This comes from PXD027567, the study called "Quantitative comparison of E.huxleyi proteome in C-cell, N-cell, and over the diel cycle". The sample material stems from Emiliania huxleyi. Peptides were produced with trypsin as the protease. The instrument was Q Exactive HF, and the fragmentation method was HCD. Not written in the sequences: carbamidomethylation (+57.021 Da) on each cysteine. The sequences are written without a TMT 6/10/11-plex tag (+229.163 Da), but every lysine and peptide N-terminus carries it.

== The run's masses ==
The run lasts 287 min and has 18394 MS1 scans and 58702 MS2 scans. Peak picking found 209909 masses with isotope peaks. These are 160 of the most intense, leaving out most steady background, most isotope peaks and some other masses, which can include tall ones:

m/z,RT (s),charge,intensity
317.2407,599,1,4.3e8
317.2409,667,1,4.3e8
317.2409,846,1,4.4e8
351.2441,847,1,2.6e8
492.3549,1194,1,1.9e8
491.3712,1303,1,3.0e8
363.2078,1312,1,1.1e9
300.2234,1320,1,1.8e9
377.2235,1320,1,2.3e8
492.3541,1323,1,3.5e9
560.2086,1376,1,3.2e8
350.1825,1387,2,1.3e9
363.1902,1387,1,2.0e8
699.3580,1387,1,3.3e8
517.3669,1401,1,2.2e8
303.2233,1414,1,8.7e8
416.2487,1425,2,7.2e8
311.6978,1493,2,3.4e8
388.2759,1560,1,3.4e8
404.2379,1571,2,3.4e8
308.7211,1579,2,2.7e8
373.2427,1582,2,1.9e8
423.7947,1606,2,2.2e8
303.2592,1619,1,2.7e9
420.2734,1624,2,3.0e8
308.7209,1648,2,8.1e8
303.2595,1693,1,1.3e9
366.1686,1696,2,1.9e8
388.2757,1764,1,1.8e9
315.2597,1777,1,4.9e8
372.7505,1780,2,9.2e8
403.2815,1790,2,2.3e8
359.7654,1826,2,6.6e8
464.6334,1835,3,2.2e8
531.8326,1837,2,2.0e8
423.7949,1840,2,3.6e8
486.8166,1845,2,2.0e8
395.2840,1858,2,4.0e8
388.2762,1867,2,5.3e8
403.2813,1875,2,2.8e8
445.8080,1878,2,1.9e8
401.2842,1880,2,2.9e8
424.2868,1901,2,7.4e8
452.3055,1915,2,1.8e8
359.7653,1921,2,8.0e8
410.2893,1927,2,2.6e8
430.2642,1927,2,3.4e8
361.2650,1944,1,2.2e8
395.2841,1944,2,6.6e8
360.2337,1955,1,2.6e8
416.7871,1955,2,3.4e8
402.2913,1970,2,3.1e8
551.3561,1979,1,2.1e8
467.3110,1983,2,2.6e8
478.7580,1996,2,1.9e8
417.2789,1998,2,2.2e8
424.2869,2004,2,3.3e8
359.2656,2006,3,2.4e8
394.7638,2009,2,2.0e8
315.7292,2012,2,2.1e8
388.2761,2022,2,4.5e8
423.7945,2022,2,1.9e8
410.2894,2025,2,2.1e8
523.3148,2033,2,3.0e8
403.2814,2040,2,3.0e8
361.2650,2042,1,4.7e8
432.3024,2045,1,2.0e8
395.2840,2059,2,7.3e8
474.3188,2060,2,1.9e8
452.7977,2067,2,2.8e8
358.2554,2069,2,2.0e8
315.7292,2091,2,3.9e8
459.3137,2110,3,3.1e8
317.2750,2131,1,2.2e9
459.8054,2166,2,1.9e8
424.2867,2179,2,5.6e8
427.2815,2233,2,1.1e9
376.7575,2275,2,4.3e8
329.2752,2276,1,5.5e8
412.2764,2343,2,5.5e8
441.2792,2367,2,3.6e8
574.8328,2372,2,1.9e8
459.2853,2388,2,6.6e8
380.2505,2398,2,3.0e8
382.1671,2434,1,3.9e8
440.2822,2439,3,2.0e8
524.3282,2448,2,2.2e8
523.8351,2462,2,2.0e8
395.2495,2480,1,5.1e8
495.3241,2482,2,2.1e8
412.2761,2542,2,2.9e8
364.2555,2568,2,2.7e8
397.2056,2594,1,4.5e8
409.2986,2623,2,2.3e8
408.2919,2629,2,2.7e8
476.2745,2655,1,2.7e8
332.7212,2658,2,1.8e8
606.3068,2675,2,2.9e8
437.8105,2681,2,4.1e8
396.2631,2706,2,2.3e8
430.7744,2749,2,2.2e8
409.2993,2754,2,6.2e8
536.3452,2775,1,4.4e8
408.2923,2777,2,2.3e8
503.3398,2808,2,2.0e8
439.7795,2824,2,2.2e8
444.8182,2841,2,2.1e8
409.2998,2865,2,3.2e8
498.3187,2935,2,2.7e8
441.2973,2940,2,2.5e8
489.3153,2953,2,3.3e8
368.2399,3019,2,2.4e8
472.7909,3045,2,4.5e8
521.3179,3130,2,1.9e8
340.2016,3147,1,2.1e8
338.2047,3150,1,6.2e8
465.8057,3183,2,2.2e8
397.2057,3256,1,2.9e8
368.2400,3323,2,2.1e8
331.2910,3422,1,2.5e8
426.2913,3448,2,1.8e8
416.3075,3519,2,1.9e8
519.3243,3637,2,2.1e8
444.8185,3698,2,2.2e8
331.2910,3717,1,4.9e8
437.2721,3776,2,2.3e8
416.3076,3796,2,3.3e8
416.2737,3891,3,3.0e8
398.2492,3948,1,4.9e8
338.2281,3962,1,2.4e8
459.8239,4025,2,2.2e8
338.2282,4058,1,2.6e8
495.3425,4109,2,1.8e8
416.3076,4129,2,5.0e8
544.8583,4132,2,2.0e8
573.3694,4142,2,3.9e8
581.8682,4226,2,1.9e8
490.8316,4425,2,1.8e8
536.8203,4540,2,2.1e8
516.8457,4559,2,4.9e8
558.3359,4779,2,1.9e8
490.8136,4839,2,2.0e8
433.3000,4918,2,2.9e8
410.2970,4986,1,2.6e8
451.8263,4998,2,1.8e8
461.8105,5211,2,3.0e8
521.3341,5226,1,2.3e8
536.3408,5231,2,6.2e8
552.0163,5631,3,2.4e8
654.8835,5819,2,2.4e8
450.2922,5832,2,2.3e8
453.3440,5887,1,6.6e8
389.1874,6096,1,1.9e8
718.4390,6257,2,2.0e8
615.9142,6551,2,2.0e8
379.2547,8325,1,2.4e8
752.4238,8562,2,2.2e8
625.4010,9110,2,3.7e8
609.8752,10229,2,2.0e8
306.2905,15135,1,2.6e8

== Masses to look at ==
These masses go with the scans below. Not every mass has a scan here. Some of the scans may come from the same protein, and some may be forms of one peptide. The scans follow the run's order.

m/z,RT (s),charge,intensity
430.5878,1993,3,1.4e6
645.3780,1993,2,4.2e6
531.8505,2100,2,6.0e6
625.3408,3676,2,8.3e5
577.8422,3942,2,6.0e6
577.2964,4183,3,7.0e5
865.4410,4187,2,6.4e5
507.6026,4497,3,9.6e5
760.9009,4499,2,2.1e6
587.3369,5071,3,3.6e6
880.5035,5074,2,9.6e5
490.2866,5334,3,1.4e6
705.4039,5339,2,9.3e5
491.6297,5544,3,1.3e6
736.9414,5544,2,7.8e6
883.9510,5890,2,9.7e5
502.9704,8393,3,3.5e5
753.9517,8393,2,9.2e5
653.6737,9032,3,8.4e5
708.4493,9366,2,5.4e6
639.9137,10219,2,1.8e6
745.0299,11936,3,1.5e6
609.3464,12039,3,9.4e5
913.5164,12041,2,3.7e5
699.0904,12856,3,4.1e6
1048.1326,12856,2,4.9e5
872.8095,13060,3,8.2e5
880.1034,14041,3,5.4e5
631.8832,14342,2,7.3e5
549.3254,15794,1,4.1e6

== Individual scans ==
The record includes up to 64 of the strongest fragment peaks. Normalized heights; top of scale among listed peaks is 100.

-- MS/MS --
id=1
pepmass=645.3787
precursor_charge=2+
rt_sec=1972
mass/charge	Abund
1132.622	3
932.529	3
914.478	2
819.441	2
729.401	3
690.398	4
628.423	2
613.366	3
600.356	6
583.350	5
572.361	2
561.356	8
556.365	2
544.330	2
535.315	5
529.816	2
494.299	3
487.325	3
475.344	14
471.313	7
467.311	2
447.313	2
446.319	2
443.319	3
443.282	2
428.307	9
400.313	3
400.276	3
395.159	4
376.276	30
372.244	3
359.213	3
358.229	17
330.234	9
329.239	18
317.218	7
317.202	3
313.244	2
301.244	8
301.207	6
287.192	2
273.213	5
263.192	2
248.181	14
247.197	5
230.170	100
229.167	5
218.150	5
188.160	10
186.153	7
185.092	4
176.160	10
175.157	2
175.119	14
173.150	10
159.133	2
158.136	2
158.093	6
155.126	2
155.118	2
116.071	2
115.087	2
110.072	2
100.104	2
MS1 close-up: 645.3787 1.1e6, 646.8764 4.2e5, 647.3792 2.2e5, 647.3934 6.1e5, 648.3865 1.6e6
Fragment ions: 230.170 tag ion, 376.276 y1, 358.229 b1, 330.234 a1, 561.356 y3, 471.313 b2, 600.356 b3, 690.398 y4, 932.529 y6, 729.401 b4, 443.319 a2, 914.478 b6, 544.330 y3-NH3, 572.361 a3, 819.441 y5
Ranking:
1. QLEEGQK [95%]
Protein: Signal recognition particle SRP54 subunit M-domain domain-containing protein (EMIHUDRAFT_350646, R1BIB0)

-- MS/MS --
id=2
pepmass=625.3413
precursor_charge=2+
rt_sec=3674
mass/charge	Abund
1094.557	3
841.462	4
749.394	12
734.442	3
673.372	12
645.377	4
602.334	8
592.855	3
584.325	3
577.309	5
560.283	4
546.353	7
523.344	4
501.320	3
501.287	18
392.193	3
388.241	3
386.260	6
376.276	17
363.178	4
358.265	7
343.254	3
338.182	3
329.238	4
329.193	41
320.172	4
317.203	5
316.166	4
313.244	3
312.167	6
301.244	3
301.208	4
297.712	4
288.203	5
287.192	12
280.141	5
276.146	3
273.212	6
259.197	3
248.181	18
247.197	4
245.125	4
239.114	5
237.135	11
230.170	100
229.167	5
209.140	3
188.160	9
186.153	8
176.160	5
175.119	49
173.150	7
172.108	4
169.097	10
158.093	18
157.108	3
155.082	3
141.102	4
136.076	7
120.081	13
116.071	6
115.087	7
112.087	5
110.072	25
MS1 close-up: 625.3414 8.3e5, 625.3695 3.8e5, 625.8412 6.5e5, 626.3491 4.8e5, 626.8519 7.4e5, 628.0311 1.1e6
Fragment ions: 230.170 tag ion, 175.119 y1, 501.287 b3, 158.093 y1-NH3, 120.081 imm F, 673.372 b5, 749.394 y7, 287.192 b1, 602.334 b4, 358.265 a2, 386.260 b2, 577.309 y5, 112.087 imm R-NH3, 841.462 b7, 316.166 y6-NH3++, 245.125 y2-NH3, 560.283 y5-NH3, 645.377 a5, 259.197 a1, 392.193 y3-NH3, 584.325 b4-H2O, 157.108 y1-H2O
Ranking:
1. GVDTAPAFSR [99%]
Protein: Vacuolar protein sorting-associated protein 54 (VPS54, R1DKF8)

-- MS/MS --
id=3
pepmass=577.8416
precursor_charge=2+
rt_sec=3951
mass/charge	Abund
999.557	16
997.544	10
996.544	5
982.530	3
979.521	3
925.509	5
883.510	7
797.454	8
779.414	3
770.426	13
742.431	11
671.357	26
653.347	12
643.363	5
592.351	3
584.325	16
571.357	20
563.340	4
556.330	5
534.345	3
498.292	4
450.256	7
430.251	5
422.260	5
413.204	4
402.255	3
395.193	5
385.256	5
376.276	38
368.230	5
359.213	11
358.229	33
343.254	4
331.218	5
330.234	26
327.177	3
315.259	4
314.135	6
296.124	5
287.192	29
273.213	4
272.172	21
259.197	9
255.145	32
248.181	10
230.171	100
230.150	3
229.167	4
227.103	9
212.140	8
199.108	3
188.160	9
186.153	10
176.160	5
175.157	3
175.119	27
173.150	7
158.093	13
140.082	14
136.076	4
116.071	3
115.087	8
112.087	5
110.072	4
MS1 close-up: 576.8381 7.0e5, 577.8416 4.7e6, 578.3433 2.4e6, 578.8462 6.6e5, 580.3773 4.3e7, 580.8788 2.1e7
Fragment ions: 230.171 tag ion, 358.229 b2, 255.145 y2-NH3, 287.192 b1, 175.119 y1, 671.357 b5, 330.234 a2, 272.172 y2, 571.357 y5, 584.325 b4, 770.426 b6, 158.093 y1-NH3, 653.347 b5-H2O, 742.431 a6, 227.103 internal-PE, 259.197 a1, 797.454 y7, 883.510 b7, 314.135 internal-PES, 112.087 imm R-NH3, 643.363 a5, 296.124 internal-PES-H2O, 368.230 y3-NH3, 385.256 y3, 556.330 a4, 413.204 internal-PESV, 199.108 internal-PE-CO
Ranking:
1. GAPESVLPR [99%]
Protein: P-type Ca(2+) transporter (EHUX00137_LOCUS10171, A0A7S3RYL3)

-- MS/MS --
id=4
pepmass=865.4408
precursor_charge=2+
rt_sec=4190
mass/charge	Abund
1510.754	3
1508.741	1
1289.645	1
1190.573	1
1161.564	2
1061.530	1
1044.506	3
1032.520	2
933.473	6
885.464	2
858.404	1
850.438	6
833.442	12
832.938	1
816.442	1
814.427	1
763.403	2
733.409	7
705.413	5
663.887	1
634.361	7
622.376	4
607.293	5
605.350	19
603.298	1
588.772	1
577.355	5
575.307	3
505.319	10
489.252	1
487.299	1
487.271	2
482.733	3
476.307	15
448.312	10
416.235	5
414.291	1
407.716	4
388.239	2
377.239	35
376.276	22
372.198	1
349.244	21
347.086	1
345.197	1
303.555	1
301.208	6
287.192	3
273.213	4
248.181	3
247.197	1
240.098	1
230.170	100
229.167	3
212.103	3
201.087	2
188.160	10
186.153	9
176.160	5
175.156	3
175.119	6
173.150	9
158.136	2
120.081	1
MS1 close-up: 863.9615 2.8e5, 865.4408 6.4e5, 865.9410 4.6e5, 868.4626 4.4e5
Fragment ions: 230.170 tag ion, 377.239 b1, 376.276 y1, 349.244 a1, 605.350 b3, 476.307 b2, 833.442 prec-CH4SO++, 505.319 y2, 448.312 a2, 634.361 y3, 733.409 b4, 850.438 y5, 933.473 y6-CH4SO, 705.413 a4, 577.355 a3, 1032.520 b7-CH4SO, 763.403 y4, 1161.564 b8-CH4SO, 1061.530 y7-CH4SO, 1190.573 y8-CH4SO, 1289.645 y9-CH4SO, 120.081 imm F, 816.442 b5-CH4SO
Ranking:
1. FVEQM[Oxidation]SEEEK [99%]
Protein: Signal recognition particle SRP54 subunit M-domain domain-containing protein (EMIHUDRAFT_350646, R1BIB0)

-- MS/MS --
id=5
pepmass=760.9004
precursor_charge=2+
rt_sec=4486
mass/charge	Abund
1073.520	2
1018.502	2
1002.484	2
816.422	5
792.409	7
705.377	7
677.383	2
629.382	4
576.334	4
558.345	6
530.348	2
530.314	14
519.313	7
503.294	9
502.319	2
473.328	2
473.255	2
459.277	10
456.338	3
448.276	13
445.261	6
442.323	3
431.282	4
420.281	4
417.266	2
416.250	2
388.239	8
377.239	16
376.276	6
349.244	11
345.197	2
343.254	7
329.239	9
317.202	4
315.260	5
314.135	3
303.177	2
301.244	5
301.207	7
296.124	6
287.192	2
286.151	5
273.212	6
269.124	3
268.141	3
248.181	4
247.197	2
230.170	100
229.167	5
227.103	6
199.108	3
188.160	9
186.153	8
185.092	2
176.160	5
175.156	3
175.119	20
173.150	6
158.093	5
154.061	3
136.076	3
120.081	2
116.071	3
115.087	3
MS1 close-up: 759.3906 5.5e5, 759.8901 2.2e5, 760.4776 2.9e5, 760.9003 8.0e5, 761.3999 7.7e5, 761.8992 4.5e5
Fragment ions: 230.170 tag ion, 175.119 y1, 377.239 b1, 448.276 b2, 349.244 a1, 503.294 y4, 705.377 b5, 792.409 b6, 519.313 b3, 296.124 internal-ESP-H2O, 286.151 y2-NH3, 816.422 y7, 158.093 y1-NH3, 420.281 a2, 576.334 b4, 314.135 internal-ESP, 677.383 a5, 303.177 y2, 1002.484 y9, 1018.502 b8, 120.081 imm F, 1073.520 y10
Ranking:
1. FAAGESPESIQR [99%]
Protein: Signal recognition particle SRP54 subunit M-domain domain-containing protein (EMIHUDRAFT_350646, R1BIB0)

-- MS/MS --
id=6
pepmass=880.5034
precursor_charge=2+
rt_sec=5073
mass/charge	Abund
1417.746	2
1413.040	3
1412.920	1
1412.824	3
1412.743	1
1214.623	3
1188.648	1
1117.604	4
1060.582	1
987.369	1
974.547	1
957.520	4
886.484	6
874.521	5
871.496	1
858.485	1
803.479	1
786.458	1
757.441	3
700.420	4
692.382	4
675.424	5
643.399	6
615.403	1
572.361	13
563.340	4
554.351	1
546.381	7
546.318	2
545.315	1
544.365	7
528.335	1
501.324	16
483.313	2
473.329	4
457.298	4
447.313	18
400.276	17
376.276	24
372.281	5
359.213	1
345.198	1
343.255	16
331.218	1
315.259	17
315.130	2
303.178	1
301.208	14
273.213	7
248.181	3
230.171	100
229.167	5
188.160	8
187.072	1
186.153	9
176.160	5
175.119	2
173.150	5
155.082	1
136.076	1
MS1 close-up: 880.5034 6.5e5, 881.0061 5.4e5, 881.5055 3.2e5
Fragment ions: 230.171 tag ion, 376.276 y1, 447.313 y2, 400.276 b2, 315.259 a1, 343.255 b1, 501.324 b3, 572.361 b4, 546.381 y3, 544.365 a4, 643.399 b5, 886.484 b8, 874.521 y6, 372.281 a2, 675.424 y4, 700.420 b6, 473.329 a3, 1117.604 y9, 957.520 b9, 757.441 b7, 1214.623 b11, 1417.746 y13, 315.130 internal-AGGE, 483.313 b3-H2O, 871.496 prec-H2O++, 615.403 a5, 187.072 internal-GE, 554.351 b4-H2O, 803.479 y5, 1060.582 y8, 786.458 y5-NH3, 1188.648 y10, 858.485 a8
Ranking:
1. IGTAAGGEAQEVAK [99%]
Protein: Signal recognition particle SRP54 subunit M-domain domain-containing protein (EMIHUDRAFT_350646, R1BIB0)

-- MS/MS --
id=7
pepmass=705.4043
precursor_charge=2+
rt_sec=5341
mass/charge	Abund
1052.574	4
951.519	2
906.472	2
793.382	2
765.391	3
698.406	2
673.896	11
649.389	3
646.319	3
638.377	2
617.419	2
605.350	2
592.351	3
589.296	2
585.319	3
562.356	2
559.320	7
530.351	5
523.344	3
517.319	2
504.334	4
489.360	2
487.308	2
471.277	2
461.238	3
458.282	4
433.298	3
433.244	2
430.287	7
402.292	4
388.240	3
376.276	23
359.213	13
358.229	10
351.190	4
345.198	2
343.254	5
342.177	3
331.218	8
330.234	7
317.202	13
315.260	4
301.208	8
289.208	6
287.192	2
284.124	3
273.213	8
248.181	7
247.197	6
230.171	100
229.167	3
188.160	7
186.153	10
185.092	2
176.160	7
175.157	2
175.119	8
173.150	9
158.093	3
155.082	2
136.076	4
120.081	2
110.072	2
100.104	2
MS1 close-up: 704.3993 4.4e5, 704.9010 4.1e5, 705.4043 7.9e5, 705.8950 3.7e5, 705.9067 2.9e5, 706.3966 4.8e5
Fragment ions: 230.171 tag ion, 376.276 y1, 273.213 a1, 301.208 b1, 504.334 y2, 461.238 b2, 646.319 b4, 765.391 a5, 120.081 imm F, 617.419 y3, 589.296 b3, 793.382 b5, 487.308 y2-NH3, 906.472 b6, 433.244 a2
Ranking:
1. ACQGFLQK [99%]
Protein: Uncharacterized protein (EMIHUDRAFT_434874, R1CYA3)

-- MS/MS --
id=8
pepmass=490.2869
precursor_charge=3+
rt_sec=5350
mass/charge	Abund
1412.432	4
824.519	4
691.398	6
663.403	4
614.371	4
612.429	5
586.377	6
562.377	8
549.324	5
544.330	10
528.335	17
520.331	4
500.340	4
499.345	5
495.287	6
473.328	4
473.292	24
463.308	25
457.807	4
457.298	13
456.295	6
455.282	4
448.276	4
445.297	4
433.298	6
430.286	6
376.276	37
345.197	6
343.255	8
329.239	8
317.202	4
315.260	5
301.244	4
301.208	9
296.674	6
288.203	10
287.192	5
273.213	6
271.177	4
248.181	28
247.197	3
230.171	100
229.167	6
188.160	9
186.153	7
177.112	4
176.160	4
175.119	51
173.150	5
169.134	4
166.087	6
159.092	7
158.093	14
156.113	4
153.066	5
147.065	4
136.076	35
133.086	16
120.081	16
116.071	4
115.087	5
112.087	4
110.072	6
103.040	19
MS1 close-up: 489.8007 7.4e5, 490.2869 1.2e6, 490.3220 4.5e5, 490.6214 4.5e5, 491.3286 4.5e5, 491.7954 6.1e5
Fragment ions: 230.171 tag ion, 376.276 y1, 463.308 y2, 473.292 b3, 329.239 b1, 562.377 y3, 691.398 y4-H2O, 586.377 b4, 455.282 b3-H2O, 445.297 a3, 301.244 a1
Ranking:
1. VGSLSSM[Oxidation]VSK [85%]
2. anything else [15%]
Protein: Signal recognition particle SRP54 subunit M-domain domain-containing protein (EMIHUDRAFT_350646, R1BIB0)

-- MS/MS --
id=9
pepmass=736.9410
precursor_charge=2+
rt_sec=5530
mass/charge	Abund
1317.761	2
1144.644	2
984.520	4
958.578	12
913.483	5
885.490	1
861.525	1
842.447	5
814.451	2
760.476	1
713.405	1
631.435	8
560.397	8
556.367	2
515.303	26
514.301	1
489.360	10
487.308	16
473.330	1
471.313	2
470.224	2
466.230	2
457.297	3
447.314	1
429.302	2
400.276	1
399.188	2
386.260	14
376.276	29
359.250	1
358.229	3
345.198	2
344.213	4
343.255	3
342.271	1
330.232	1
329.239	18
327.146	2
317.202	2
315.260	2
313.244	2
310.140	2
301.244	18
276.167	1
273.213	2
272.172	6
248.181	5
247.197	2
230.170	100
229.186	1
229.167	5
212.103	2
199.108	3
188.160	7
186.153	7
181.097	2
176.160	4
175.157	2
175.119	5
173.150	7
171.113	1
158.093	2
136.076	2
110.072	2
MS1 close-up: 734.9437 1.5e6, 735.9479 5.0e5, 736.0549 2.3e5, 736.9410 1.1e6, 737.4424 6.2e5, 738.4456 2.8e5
Fragment ions: 230.170 tag ion, 376.276 y1, 515.303 b3, 329.239 b1, 301.244 a1, 487.308 a3, 386.260 b2, 958.578 y7, 489.360 y2, 631.435 y4, 560.397 y3, 913.483 b7, 842.447 b6, 984.520 b8, 199.108 internal-PT, 1144.644 y9, 181.097 internal-PT-H2O, 399.188 internal-PTEA, 470.224 internal-PTEAA, 814.451 a6, 359.250 y1-NH3, 713.405 b5, 760.476 y5, 885.490 a7, 171.113 internal-PT-CO, 861.525 y6
Ranking:
1. VGEPTEAALK [99%]
Protein: P-type Ca(2+) transporter (EHUX00137_LOCUS10171, A0A7S3RYL3)

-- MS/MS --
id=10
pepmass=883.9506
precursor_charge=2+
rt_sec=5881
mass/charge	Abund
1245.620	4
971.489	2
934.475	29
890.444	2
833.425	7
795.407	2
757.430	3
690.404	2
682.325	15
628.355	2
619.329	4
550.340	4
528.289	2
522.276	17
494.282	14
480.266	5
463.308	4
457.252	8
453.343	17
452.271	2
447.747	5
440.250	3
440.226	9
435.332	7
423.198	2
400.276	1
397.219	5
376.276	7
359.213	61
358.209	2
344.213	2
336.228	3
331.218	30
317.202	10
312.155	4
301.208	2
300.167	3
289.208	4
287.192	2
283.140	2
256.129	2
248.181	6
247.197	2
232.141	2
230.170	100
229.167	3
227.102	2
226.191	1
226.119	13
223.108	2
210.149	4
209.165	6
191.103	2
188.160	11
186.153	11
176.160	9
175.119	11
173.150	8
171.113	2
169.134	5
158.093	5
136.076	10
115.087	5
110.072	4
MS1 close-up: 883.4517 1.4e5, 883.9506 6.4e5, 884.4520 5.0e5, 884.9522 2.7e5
Fragment ions: 230.170 tag ion, 359.213 b1, 331.218 a1, 934.475 y9, 522.276 b2, 494.282 a2, 226.119 internal-PQ, 175.119 y1, 136.076 imm Y, 440.226 y4-NH3, 457.252 y4, 833.425 b5, 158.093 y1-NH3, 619.329 b3, 312.155 internal-PVD, 1245.620 y12, 283.140 internal-PQG, 890.444 b6, 528.289 y5, 232.141 y2
Ranking:
1. EYPVDGVSYAPQGR [99%]
Protein: P-type Ca(2+) transporter (EHUX00137_LOCUS10171, A0A7S3RYL3)

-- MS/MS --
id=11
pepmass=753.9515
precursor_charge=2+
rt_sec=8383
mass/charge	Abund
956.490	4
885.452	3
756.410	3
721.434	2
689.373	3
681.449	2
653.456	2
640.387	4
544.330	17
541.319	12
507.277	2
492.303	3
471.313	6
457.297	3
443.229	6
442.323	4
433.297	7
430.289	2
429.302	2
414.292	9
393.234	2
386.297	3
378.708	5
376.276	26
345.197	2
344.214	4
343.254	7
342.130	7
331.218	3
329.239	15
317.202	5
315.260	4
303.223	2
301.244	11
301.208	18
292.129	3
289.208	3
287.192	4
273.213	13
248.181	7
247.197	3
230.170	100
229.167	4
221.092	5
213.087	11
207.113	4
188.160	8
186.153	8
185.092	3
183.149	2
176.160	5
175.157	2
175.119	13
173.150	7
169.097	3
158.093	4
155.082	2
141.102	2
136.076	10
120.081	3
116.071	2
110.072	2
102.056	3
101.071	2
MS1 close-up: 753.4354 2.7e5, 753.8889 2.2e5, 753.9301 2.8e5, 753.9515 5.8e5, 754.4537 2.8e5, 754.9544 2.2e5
Fragment ions: 230.170 tag ion, 376.276 y1, 301.208 b1, 273.213 a1, 136.076 imm Y, 414.292 b2, 471.313 b3, 386.297 a2, 681.449 b5, 653.456 a5
Ranking:
1. ALGPLATYDK [98%]
Protein: P-type Ca(2+) transporter (EHUX00137_LOCUS10171, A0A7S3RYL3)

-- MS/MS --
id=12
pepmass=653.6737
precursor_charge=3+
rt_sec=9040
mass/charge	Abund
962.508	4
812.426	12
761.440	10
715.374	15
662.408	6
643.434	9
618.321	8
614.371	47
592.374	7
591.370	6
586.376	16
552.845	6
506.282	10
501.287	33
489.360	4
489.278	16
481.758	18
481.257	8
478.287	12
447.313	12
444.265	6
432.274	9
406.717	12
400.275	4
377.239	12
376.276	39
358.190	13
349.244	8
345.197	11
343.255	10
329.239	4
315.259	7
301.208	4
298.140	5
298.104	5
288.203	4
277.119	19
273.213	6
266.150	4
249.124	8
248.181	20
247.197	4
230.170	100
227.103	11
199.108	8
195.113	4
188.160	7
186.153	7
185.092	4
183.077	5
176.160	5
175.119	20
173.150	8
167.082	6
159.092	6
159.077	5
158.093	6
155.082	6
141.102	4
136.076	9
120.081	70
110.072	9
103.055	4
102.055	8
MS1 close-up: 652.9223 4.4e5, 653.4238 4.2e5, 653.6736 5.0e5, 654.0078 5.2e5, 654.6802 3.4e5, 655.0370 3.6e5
Fragment ions: 230.170 tag ion, 120.081 imm F, 614.371 b4, 501.287 b3, 175.119 y1, 489.278 y5, 586.376 a4, 715.374 y7, 358.190 y7++, 406.717 y8++, 812.426 y8, 345.197 b1, 761.440 b5, 102.055 imm E, 618.321 y6, 158.093 y1-NH3, 444.265 b2, 298.140 internal-PEA, 266.150 internal-APP
Ranking:
1. DVGIFEADAPPEATAAR [99%]
Protein: P-type Ca(2+) transporter (EHUX00137_LOCUS10171, A0A7S3RYL3)

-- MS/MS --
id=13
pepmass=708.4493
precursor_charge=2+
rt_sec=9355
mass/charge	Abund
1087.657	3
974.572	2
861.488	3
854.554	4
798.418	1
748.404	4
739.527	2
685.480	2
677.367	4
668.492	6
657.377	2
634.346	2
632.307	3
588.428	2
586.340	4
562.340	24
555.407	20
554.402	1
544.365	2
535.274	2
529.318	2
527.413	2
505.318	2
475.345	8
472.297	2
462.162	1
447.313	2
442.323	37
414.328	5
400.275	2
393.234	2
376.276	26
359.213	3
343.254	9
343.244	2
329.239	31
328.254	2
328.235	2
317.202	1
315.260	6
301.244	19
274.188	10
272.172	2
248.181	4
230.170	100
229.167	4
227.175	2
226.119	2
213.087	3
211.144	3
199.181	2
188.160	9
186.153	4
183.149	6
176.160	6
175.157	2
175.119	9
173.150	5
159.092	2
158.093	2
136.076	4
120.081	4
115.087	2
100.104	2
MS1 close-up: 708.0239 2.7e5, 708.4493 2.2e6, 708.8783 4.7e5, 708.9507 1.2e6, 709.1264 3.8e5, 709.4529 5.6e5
Fragment ions: 230.170 tag ion, 442.323 b2, 329.239 b1, 376.276 y1, 555.407 b3, 301.244 a1, 414.328 a2, 1087.657 y7, 861.488 y5, 527.413 a3, 974.572 y6, 505.318 y2
Ranking:
1. VILENLEK [60%]
2. anything else [40%]
Protein: Uncharacterized protein (EMIHUDRAFT_106291, R1BF27), if the peptide is right

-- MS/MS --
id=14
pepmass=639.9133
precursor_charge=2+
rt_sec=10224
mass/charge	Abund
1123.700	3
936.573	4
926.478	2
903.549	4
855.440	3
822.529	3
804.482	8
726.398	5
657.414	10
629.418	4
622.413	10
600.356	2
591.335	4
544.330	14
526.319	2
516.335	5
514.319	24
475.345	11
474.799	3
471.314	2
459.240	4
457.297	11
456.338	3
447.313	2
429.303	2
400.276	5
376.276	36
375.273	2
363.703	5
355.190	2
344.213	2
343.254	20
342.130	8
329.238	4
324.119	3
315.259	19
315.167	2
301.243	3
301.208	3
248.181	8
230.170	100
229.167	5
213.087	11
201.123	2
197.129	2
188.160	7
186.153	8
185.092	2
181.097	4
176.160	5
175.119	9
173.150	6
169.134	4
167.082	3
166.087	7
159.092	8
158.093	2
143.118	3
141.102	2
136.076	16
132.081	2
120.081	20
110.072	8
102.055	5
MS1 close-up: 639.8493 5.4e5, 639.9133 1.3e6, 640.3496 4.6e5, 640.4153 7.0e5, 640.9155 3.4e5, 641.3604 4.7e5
Fragment ions: 230.170 tag ion, 376.276 y1, 343.254 b1, 120.081 imm F, 315.259 a1, 544.330 b3, 475.345 y2, 457.297 b2, 657.414 b4, 622.413 y3, 804.482 b5, 516.335 a3, 629.418 a4, 903.549 b6, 936.573 y6, 822.529 y5, 429.303 a2, 315.167 internal-NSL, 526.319 b3-H2O
Ranking:
1. LNSLFVK [99%]
Protein: P-type Ca(2+) transporter (EHUX00137_LOCUS10171, A0A7S3RYL3)

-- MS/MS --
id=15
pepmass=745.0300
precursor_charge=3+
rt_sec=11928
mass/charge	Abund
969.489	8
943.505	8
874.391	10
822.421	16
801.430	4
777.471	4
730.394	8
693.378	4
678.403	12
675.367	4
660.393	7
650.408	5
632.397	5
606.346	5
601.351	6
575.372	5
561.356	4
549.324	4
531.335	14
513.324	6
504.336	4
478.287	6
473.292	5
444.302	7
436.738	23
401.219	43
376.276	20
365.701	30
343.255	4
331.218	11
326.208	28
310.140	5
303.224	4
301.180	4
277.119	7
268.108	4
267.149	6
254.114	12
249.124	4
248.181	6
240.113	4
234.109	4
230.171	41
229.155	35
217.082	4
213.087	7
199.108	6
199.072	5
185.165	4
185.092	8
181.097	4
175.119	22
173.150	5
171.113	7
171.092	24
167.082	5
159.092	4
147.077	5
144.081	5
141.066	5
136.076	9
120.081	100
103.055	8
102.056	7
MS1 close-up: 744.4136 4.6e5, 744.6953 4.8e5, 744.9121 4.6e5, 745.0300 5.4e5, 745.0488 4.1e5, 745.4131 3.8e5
Fragment ions: 120.081 imm F, 230.171 tag ion, 175.119 y1, 822.421 b6, 331.218 b1, 874.391 y7, 969.489 b7, 102.056 imm E, 478.287 b2, 606.346 b4, 693.378 b5, 303.224 a1, 549.324 b3, 675.367 b5-H2O
Ranking:
1. TFAGSEFFELPTEEQDR via the M+1 peak [99%]
Protein: P-type Ca(2+) transporter (EHUX00137_LOCUS10171, A0A7S3RYL3)

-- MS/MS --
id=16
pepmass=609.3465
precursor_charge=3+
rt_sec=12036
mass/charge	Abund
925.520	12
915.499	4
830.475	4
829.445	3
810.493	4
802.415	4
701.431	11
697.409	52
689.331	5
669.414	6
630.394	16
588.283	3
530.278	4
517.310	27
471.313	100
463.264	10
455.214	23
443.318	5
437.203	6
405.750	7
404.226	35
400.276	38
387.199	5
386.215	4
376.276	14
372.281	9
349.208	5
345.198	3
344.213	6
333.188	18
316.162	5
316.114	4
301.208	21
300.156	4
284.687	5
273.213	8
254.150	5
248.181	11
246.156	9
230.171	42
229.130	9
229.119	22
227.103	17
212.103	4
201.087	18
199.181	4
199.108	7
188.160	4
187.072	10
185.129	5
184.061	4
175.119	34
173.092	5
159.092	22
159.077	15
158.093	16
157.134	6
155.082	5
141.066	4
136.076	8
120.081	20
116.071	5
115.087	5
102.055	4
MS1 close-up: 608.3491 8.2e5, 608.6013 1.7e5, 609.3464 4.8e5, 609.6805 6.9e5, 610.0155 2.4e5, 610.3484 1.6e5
Fragment ions: 471.313 b3, 697.409 b5, 230.171 tag ion, 400.276 b2, 404.226 y4, 175.119 y1, 517.310 y5, 455.214 internal-PELD, 229.119 internal-LD, 301.208 b1, 333.188 y3, 201.087 internal-AE, 227.103 internal-PE, 630.394 y6, 158.093 y1-NH3, 159.077 internal-AS, 925.520 b7, 701.431 y7, 187.072 internal-DA, 246.156 y2, 229.130 y2-NH3, 372.281 a2, 273.213 a1, 199.108 internal-PE-CO, 157.134 internal-AL-CO, 669.414 a5, 316.162 y3-NH3, 185.129 internal-AL, 443.318 a3, 173.092 internal-AE-CO, 387.199 y4-NH3, 810.493 b6, 300.156 internal-LDA, 830.475 y8, 102.055 imm E, 141.066 internal-AS-H2O, 316.114 internal-DAE, 386.215 y4-H2O
Ranking:
1. AVAPELDAEALLASAR [99%]
Protein: Uncharacterized protein (EHUX00137_LOCUS9027, A0A7S3W4D1)

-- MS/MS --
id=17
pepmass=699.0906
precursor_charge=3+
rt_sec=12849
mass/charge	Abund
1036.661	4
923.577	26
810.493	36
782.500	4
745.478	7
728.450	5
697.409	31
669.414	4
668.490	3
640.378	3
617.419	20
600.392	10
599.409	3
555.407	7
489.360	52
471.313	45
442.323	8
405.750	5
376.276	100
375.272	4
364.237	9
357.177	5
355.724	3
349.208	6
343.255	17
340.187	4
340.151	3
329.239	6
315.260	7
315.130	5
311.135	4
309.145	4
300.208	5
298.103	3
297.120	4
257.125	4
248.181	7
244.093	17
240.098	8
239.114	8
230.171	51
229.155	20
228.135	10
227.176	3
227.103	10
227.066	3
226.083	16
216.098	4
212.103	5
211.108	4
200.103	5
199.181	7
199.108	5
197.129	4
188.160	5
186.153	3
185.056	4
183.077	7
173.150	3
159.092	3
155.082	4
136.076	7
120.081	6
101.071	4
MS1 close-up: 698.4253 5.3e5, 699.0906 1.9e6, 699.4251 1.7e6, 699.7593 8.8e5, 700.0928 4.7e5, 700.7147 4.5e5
Fragment ions: 376.276 y1, 489.360 y2, 230.171 tag ion, 471.313 b2, 810.493 b5, 697.409 b4, 923.577 b6, 617.419 y3, 244.093 internal-NE, 343.255 b1, 226.083 internal-NE-H2O, 600.392 y3-NH3, 227.103 internal-PE, 228.135 internal-IN, 315.260 a1, 199.181 internal-LI-CO, 745.478 y4, 199.108 internal-PE-CO, 315.130 internal-NEA, 200.103 internal-AQ, 728.450 y4-NH3, 357.177 internal-INE, 1036.661 b7, 216.098 internal-NE-CO, 782.500 a5, 297.120 internal-NEA-H2O, 340.187 internal-PEL, 257.125 internal-QQ, 101.071 imm Q, 669.414 a4, 599.409 y3-H2O, 227.176 internal-LI
Ranking:
1. LQPELIINEAQQLK [99%]
Protein: Signal recognition particle SRP54 subunit M-domain domain-containing protein (EMIHUDRAFT_350646, R1BIB0)

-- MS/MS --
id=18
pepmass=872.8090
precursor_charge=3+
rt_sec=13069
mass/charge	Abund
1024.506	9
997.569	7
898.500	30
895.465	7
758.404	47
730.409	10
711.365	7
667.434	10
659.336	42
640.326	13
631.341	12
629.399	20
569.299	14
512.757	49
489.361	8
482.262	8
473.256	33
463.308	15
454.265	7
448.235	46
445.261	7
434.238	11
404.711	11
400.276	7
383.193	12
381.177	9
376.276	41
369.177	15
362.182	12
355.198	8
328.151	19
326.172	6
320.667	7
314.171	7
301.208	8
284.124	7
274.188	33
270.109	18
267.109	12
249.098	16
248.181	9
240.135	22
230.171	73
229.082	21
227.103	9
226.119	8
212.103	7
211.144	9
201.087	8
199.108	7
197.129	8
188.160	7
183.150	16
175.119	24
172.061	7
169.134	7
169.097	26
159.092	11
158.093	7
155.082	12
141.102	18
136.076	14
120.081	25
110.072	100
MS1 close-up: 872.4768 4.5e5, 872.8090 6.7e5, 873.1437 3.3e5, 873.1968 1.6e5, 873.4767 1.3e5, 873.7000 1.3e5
Fragment ions: 110.072 imm H, 230.171 tag ion, 512.757 b7++, 758.404 b5, 448.235 b6++, 659.336 b4, 473.256 b3, 274.188 y2, 898.500 y8, 169.097 internal-PA, 175.119 y1, 240.135 internal-PAA, 629.399 y5, 270.109 internal-PGD, 141.102 internal-PA-CO, 183.150 internal-LP-CO, 249.098 internal-HE-H2O, 369.177 internal-PAAE, 569.299 b8++, 631.341 a4, 267.109 internal-HE, 383.193 internal-PGDI, 155.082 internal-PG, 159.092 imm W, 730.409 a5, 1024.506 b7, 211.144 internal-LP, 482.262 internal-PAAEL, 201.087 internal-AE, 197.129 internal-VP, 169.134 internal-VP-CO, 445.261 a3, 314.171 internal-AEL, 997.569 y9, 158.093 y1-NH3, 895.465 b6
Ranking:
1. GGEWVHELPAAELVPGDIIEVR via the M+1 peak [99%]
Protein: P-type Ca(2+) transporter (EHUX00137_LOCUS10171, A0A7S3RYL3)

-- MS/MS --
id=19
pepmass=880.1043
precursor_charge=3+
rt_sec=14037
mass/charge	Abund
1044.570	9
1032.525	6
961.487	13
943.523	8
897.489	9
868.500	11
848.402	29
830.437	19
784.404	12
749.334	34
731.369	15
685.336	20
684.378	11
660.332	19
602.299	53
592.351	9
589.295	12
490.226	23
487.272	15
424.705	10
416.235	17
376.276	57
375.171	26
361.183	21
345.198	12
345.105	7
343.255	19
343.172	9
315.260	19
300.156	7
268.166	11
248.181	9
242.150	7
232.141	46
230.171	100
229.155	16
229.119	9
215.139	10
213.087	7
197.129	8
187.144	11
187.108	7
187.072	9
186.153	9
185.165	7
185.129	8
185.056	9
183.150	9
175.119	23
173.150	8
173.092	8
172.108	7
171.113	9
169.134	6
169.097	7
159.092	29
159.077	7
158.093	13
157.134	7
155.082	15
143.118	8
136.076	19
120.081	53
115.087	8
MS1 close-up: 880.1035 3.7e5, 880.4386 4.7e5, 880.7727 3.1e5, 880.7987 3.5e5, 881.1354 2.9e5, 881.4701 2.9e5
Fragment ions: 230.171 tag ion, 602.299 b4, 120.081 imm F, 232.141 y2, 749.334 b5, 848.402 b6, 175.119 y1, 490.226 y4, 361.183 y3, 685.336 b5-CH4SO, 830.437 y8, 660.332 y6, 416.235 b2, 487.272 b3, 155.082 internal-AT-H2O, 731.369 y7, 961.487 b7, 158.093 y1-NH3, 589.295 y5, 345.198 b1, 784.404 b6-CH4SO, 187.144 internal-TI-CO, 215.139 internal-TI, 187.072 internal-AD, 171.113 internal-VA, 1044.570 y10, 897.489 b7-CH4SO, 343.172 y3-H2O, 229.119 internal-VE, 197.129 internal-TI-H2O, 185.129 internal-LA, 943.523 y9, 173.092 internal-AT, 143.118 internal-VA-CO, 157.134 internal-LA-CO, 242.150 internal-VAA, 159.077 internal-AD-CO, 345.105 internal-DDN, 300.156 internal-LAD, 1032.525 b8
Ranking:
1. DAADM[Oxidation]VLADDNFATIVAAVEEGR [99%]
Protein: P-type Ca(2+) transporter (EHUX00137_LOCUS10171, A0A7S3RYL3)

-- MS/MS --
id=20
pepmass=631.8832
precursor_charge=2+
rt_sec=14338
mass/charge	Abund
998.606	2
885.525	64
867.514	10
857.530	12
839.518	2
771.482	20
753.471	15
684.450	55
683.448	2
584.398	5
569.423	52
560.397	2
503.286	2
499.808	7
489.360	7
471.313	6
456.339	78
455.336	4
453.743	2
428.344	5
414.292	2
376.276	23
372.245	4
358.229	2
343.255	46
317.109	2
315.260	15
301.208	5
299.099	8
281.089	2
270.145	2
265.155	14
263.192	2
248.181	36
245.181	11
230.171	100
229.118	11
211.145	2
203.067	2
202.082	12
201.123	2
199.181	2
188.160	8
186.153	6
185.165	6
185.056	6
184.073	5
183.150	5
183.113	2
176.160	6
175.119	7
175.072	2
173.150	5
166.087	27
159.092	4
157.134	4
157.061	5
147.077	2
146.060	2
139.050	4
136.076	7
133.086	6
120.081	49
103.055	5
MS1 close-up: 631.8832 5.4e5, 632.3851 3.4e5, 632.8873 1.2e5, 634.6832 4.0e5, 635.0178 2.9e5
Fragment ions: 230.171 tag ion, 456.339 b2, 885.525 b6, 684.450 b4, 569.423 b3, 120.081 imm F, 343.255 b1, 166.087 y1, 771.482 b5, 315.260 a1, 753.471 b5-H2O, 265.155 y2, 202.082 internal-SN, 857.530 a6, 229.118 internal-LD, 867.514 b6-H2O, 299.099 internal-DSN-H2O, 185.056 internal-DS-H2O, 184.073 internal-SN-H2O, 428.344 a2, 998.606 b7, 203.067 internal-DS, 317.109 internal-DSN, 175.072 internal-DS-CO, 201.123 internal-LD-CO
Ranking:
1. LLLDSNLVF [99%]
Protein: P-type Ca(2+) transporter (EHUX00137_LOCUS10171, A0A7S3RYL3)

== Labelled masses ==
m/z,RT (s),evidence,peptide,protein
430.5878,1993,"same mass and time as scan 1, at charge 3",QLEEGQK,Signal recognition particle SRP54 subunit M-domain domain-containing protein (R1BIB0)
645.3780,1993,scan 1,QLEEGQK,Signal recognition particle SRP54 subunit M-domain domain-containing protein (R1BIB0)
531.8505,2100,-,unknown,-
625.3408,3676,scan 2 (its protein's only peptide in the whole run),GVDTAPAFSR,VPS54 (rests on one peptide)
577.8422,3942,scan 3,GAPESVLPR,P-type Ca(2+) transporter (A0A7S3RYL3)
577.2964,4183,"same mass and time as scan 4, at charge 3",FVEQM[Oxidation]SEEEK,Signal recognition particle SRP54 subunit M-domain domain-containing protein (R1BIB0)
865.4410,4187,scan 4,FVEQM[Oxidation]SEEEK,Signal recognition particle SRP54 subunit M-domain domain-containing protein (R1BIB0)
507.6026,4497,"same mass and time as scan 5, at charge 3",FAAGESPESIQR,Signal recognition particle SRP54 subunit M-domain domain-containing protein (R1BIB0)
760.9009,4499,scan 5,FAAGESPESIQR,Signal recognition particle SRP54 subunit M-domain domain-containing protein (R1BIB0)
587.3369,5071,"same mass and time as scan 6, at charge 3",IGTAAGGEAQEVAK,Signal recognition particle SRP54 subunit M-domain domain-containing protein (R1BIB0)
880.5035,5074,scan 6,IGTAAGGEAQEVAK,Signal recognition particle SRP54 subunit M-domain domain-containing protein (R1BIB0)
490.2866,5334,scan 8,VGSLSSM[Oxidation]VSK,Signal recognition particle SRP54 subunit M-domain domain-containing protein (R1BIB0)
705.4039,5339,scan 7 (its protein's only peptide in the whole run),ACQGFLQK,Uncharacterized protein (R1CYA3) (rests on one peptide)
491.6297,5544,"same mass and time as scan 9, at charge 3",VGEPTEAALK,P-type Ca(2+) transporter (A0A7S3RYL3)
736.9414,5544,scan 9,VGEPTEAALK,P-type Ca(2+) transporter (A0A7S3RYL3)
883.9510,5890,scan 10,EYPVDGVSYAPQGR,P-type Ca(2+) transporter (A0A7S3RYL3)
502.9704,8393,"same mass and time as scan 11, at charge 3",ALGPLATYDK,P-type Ca(2+) transporter (A0A7S3RYL3)
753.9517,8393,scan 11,ALGPLATYDK,P-type Ca(2+) transporter (A0A7S3RYL3)
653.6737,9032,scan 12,DVGIFEADAPPEATAAR,P-type Ca(2+) transporter (A0A7S3RYL3)
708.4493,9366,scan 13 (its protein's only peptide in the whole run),VILENLEK (uncertain),"Uncharacterized protein (R1BF27), if the peptide is right (rests on one peptide)"
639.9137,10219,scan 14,LNSLFVK,P-type Ca(2+) transporter (A0A7S3RYL3)
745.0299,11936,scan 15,TFAGSEFFELPTEEQDR via the M+1 peak,P-type Ca(2+) transporter (A0A7S3RYL3)
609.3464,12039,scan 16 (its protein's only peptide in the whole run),AVAPELDAEALLASAR,Uncharacterized protein (A0A7S3W4D1) (rests on one peptide)
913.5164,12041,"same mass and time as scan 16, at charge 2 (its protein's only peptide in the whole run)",AVAPELDAEALLASAR,Uncharacterized protein (A0A7S3W4D1) (rests on one peptide)
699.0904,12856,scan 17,LQPELIINEAQQLK,Signal recognition particle SRP54 subunit M-domain domain-containing protein (R1BIB0)
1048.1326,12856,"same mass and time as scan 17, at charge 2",LQPELIINEAQQLK,Signal recognition particle SRP54 subunit M-domain domain-containing protein (R1BIB0)
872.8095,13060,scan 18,GGEWVHELPAAELVPGDIIEVR via the M+1 peak,P-type Ca(2+) transporter (A0A7S3RYL3)
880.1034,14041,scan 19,DAADM[Oxidation]VLADDNFATIVAAVEEGR,P-type Ca(2+) transporter (A0A7S3RYL3)
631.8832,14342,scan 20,LLLDSNLVF,P-type Ca(2+) transporter (A0A7S3RYL3)
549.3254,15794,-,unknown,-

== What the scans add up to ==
- Scans 1, 4, 5, 6, 8 and 17: 6 peptides of Signal recognition particle SRP54 subunit M-domain domain-containing protein (EMIHUDRAFT_350646, R1BIB0). These scans cover residues 102-111, 124-130, 138-161, 173-186 and 201-212 of its 250 residues.
- Scans 3, 9, 10, 11, 12, 14, 15, 18, 19 and 20: 10 peptides of P-type Ca(2+) transporter (EHUX00137_LOCUS10171, A0A7S3RYL3). These scans cover residues 209-230, 458-471, 510-519, 577-592, 638-647, 718-760 and 814-836 of its 1084 residues.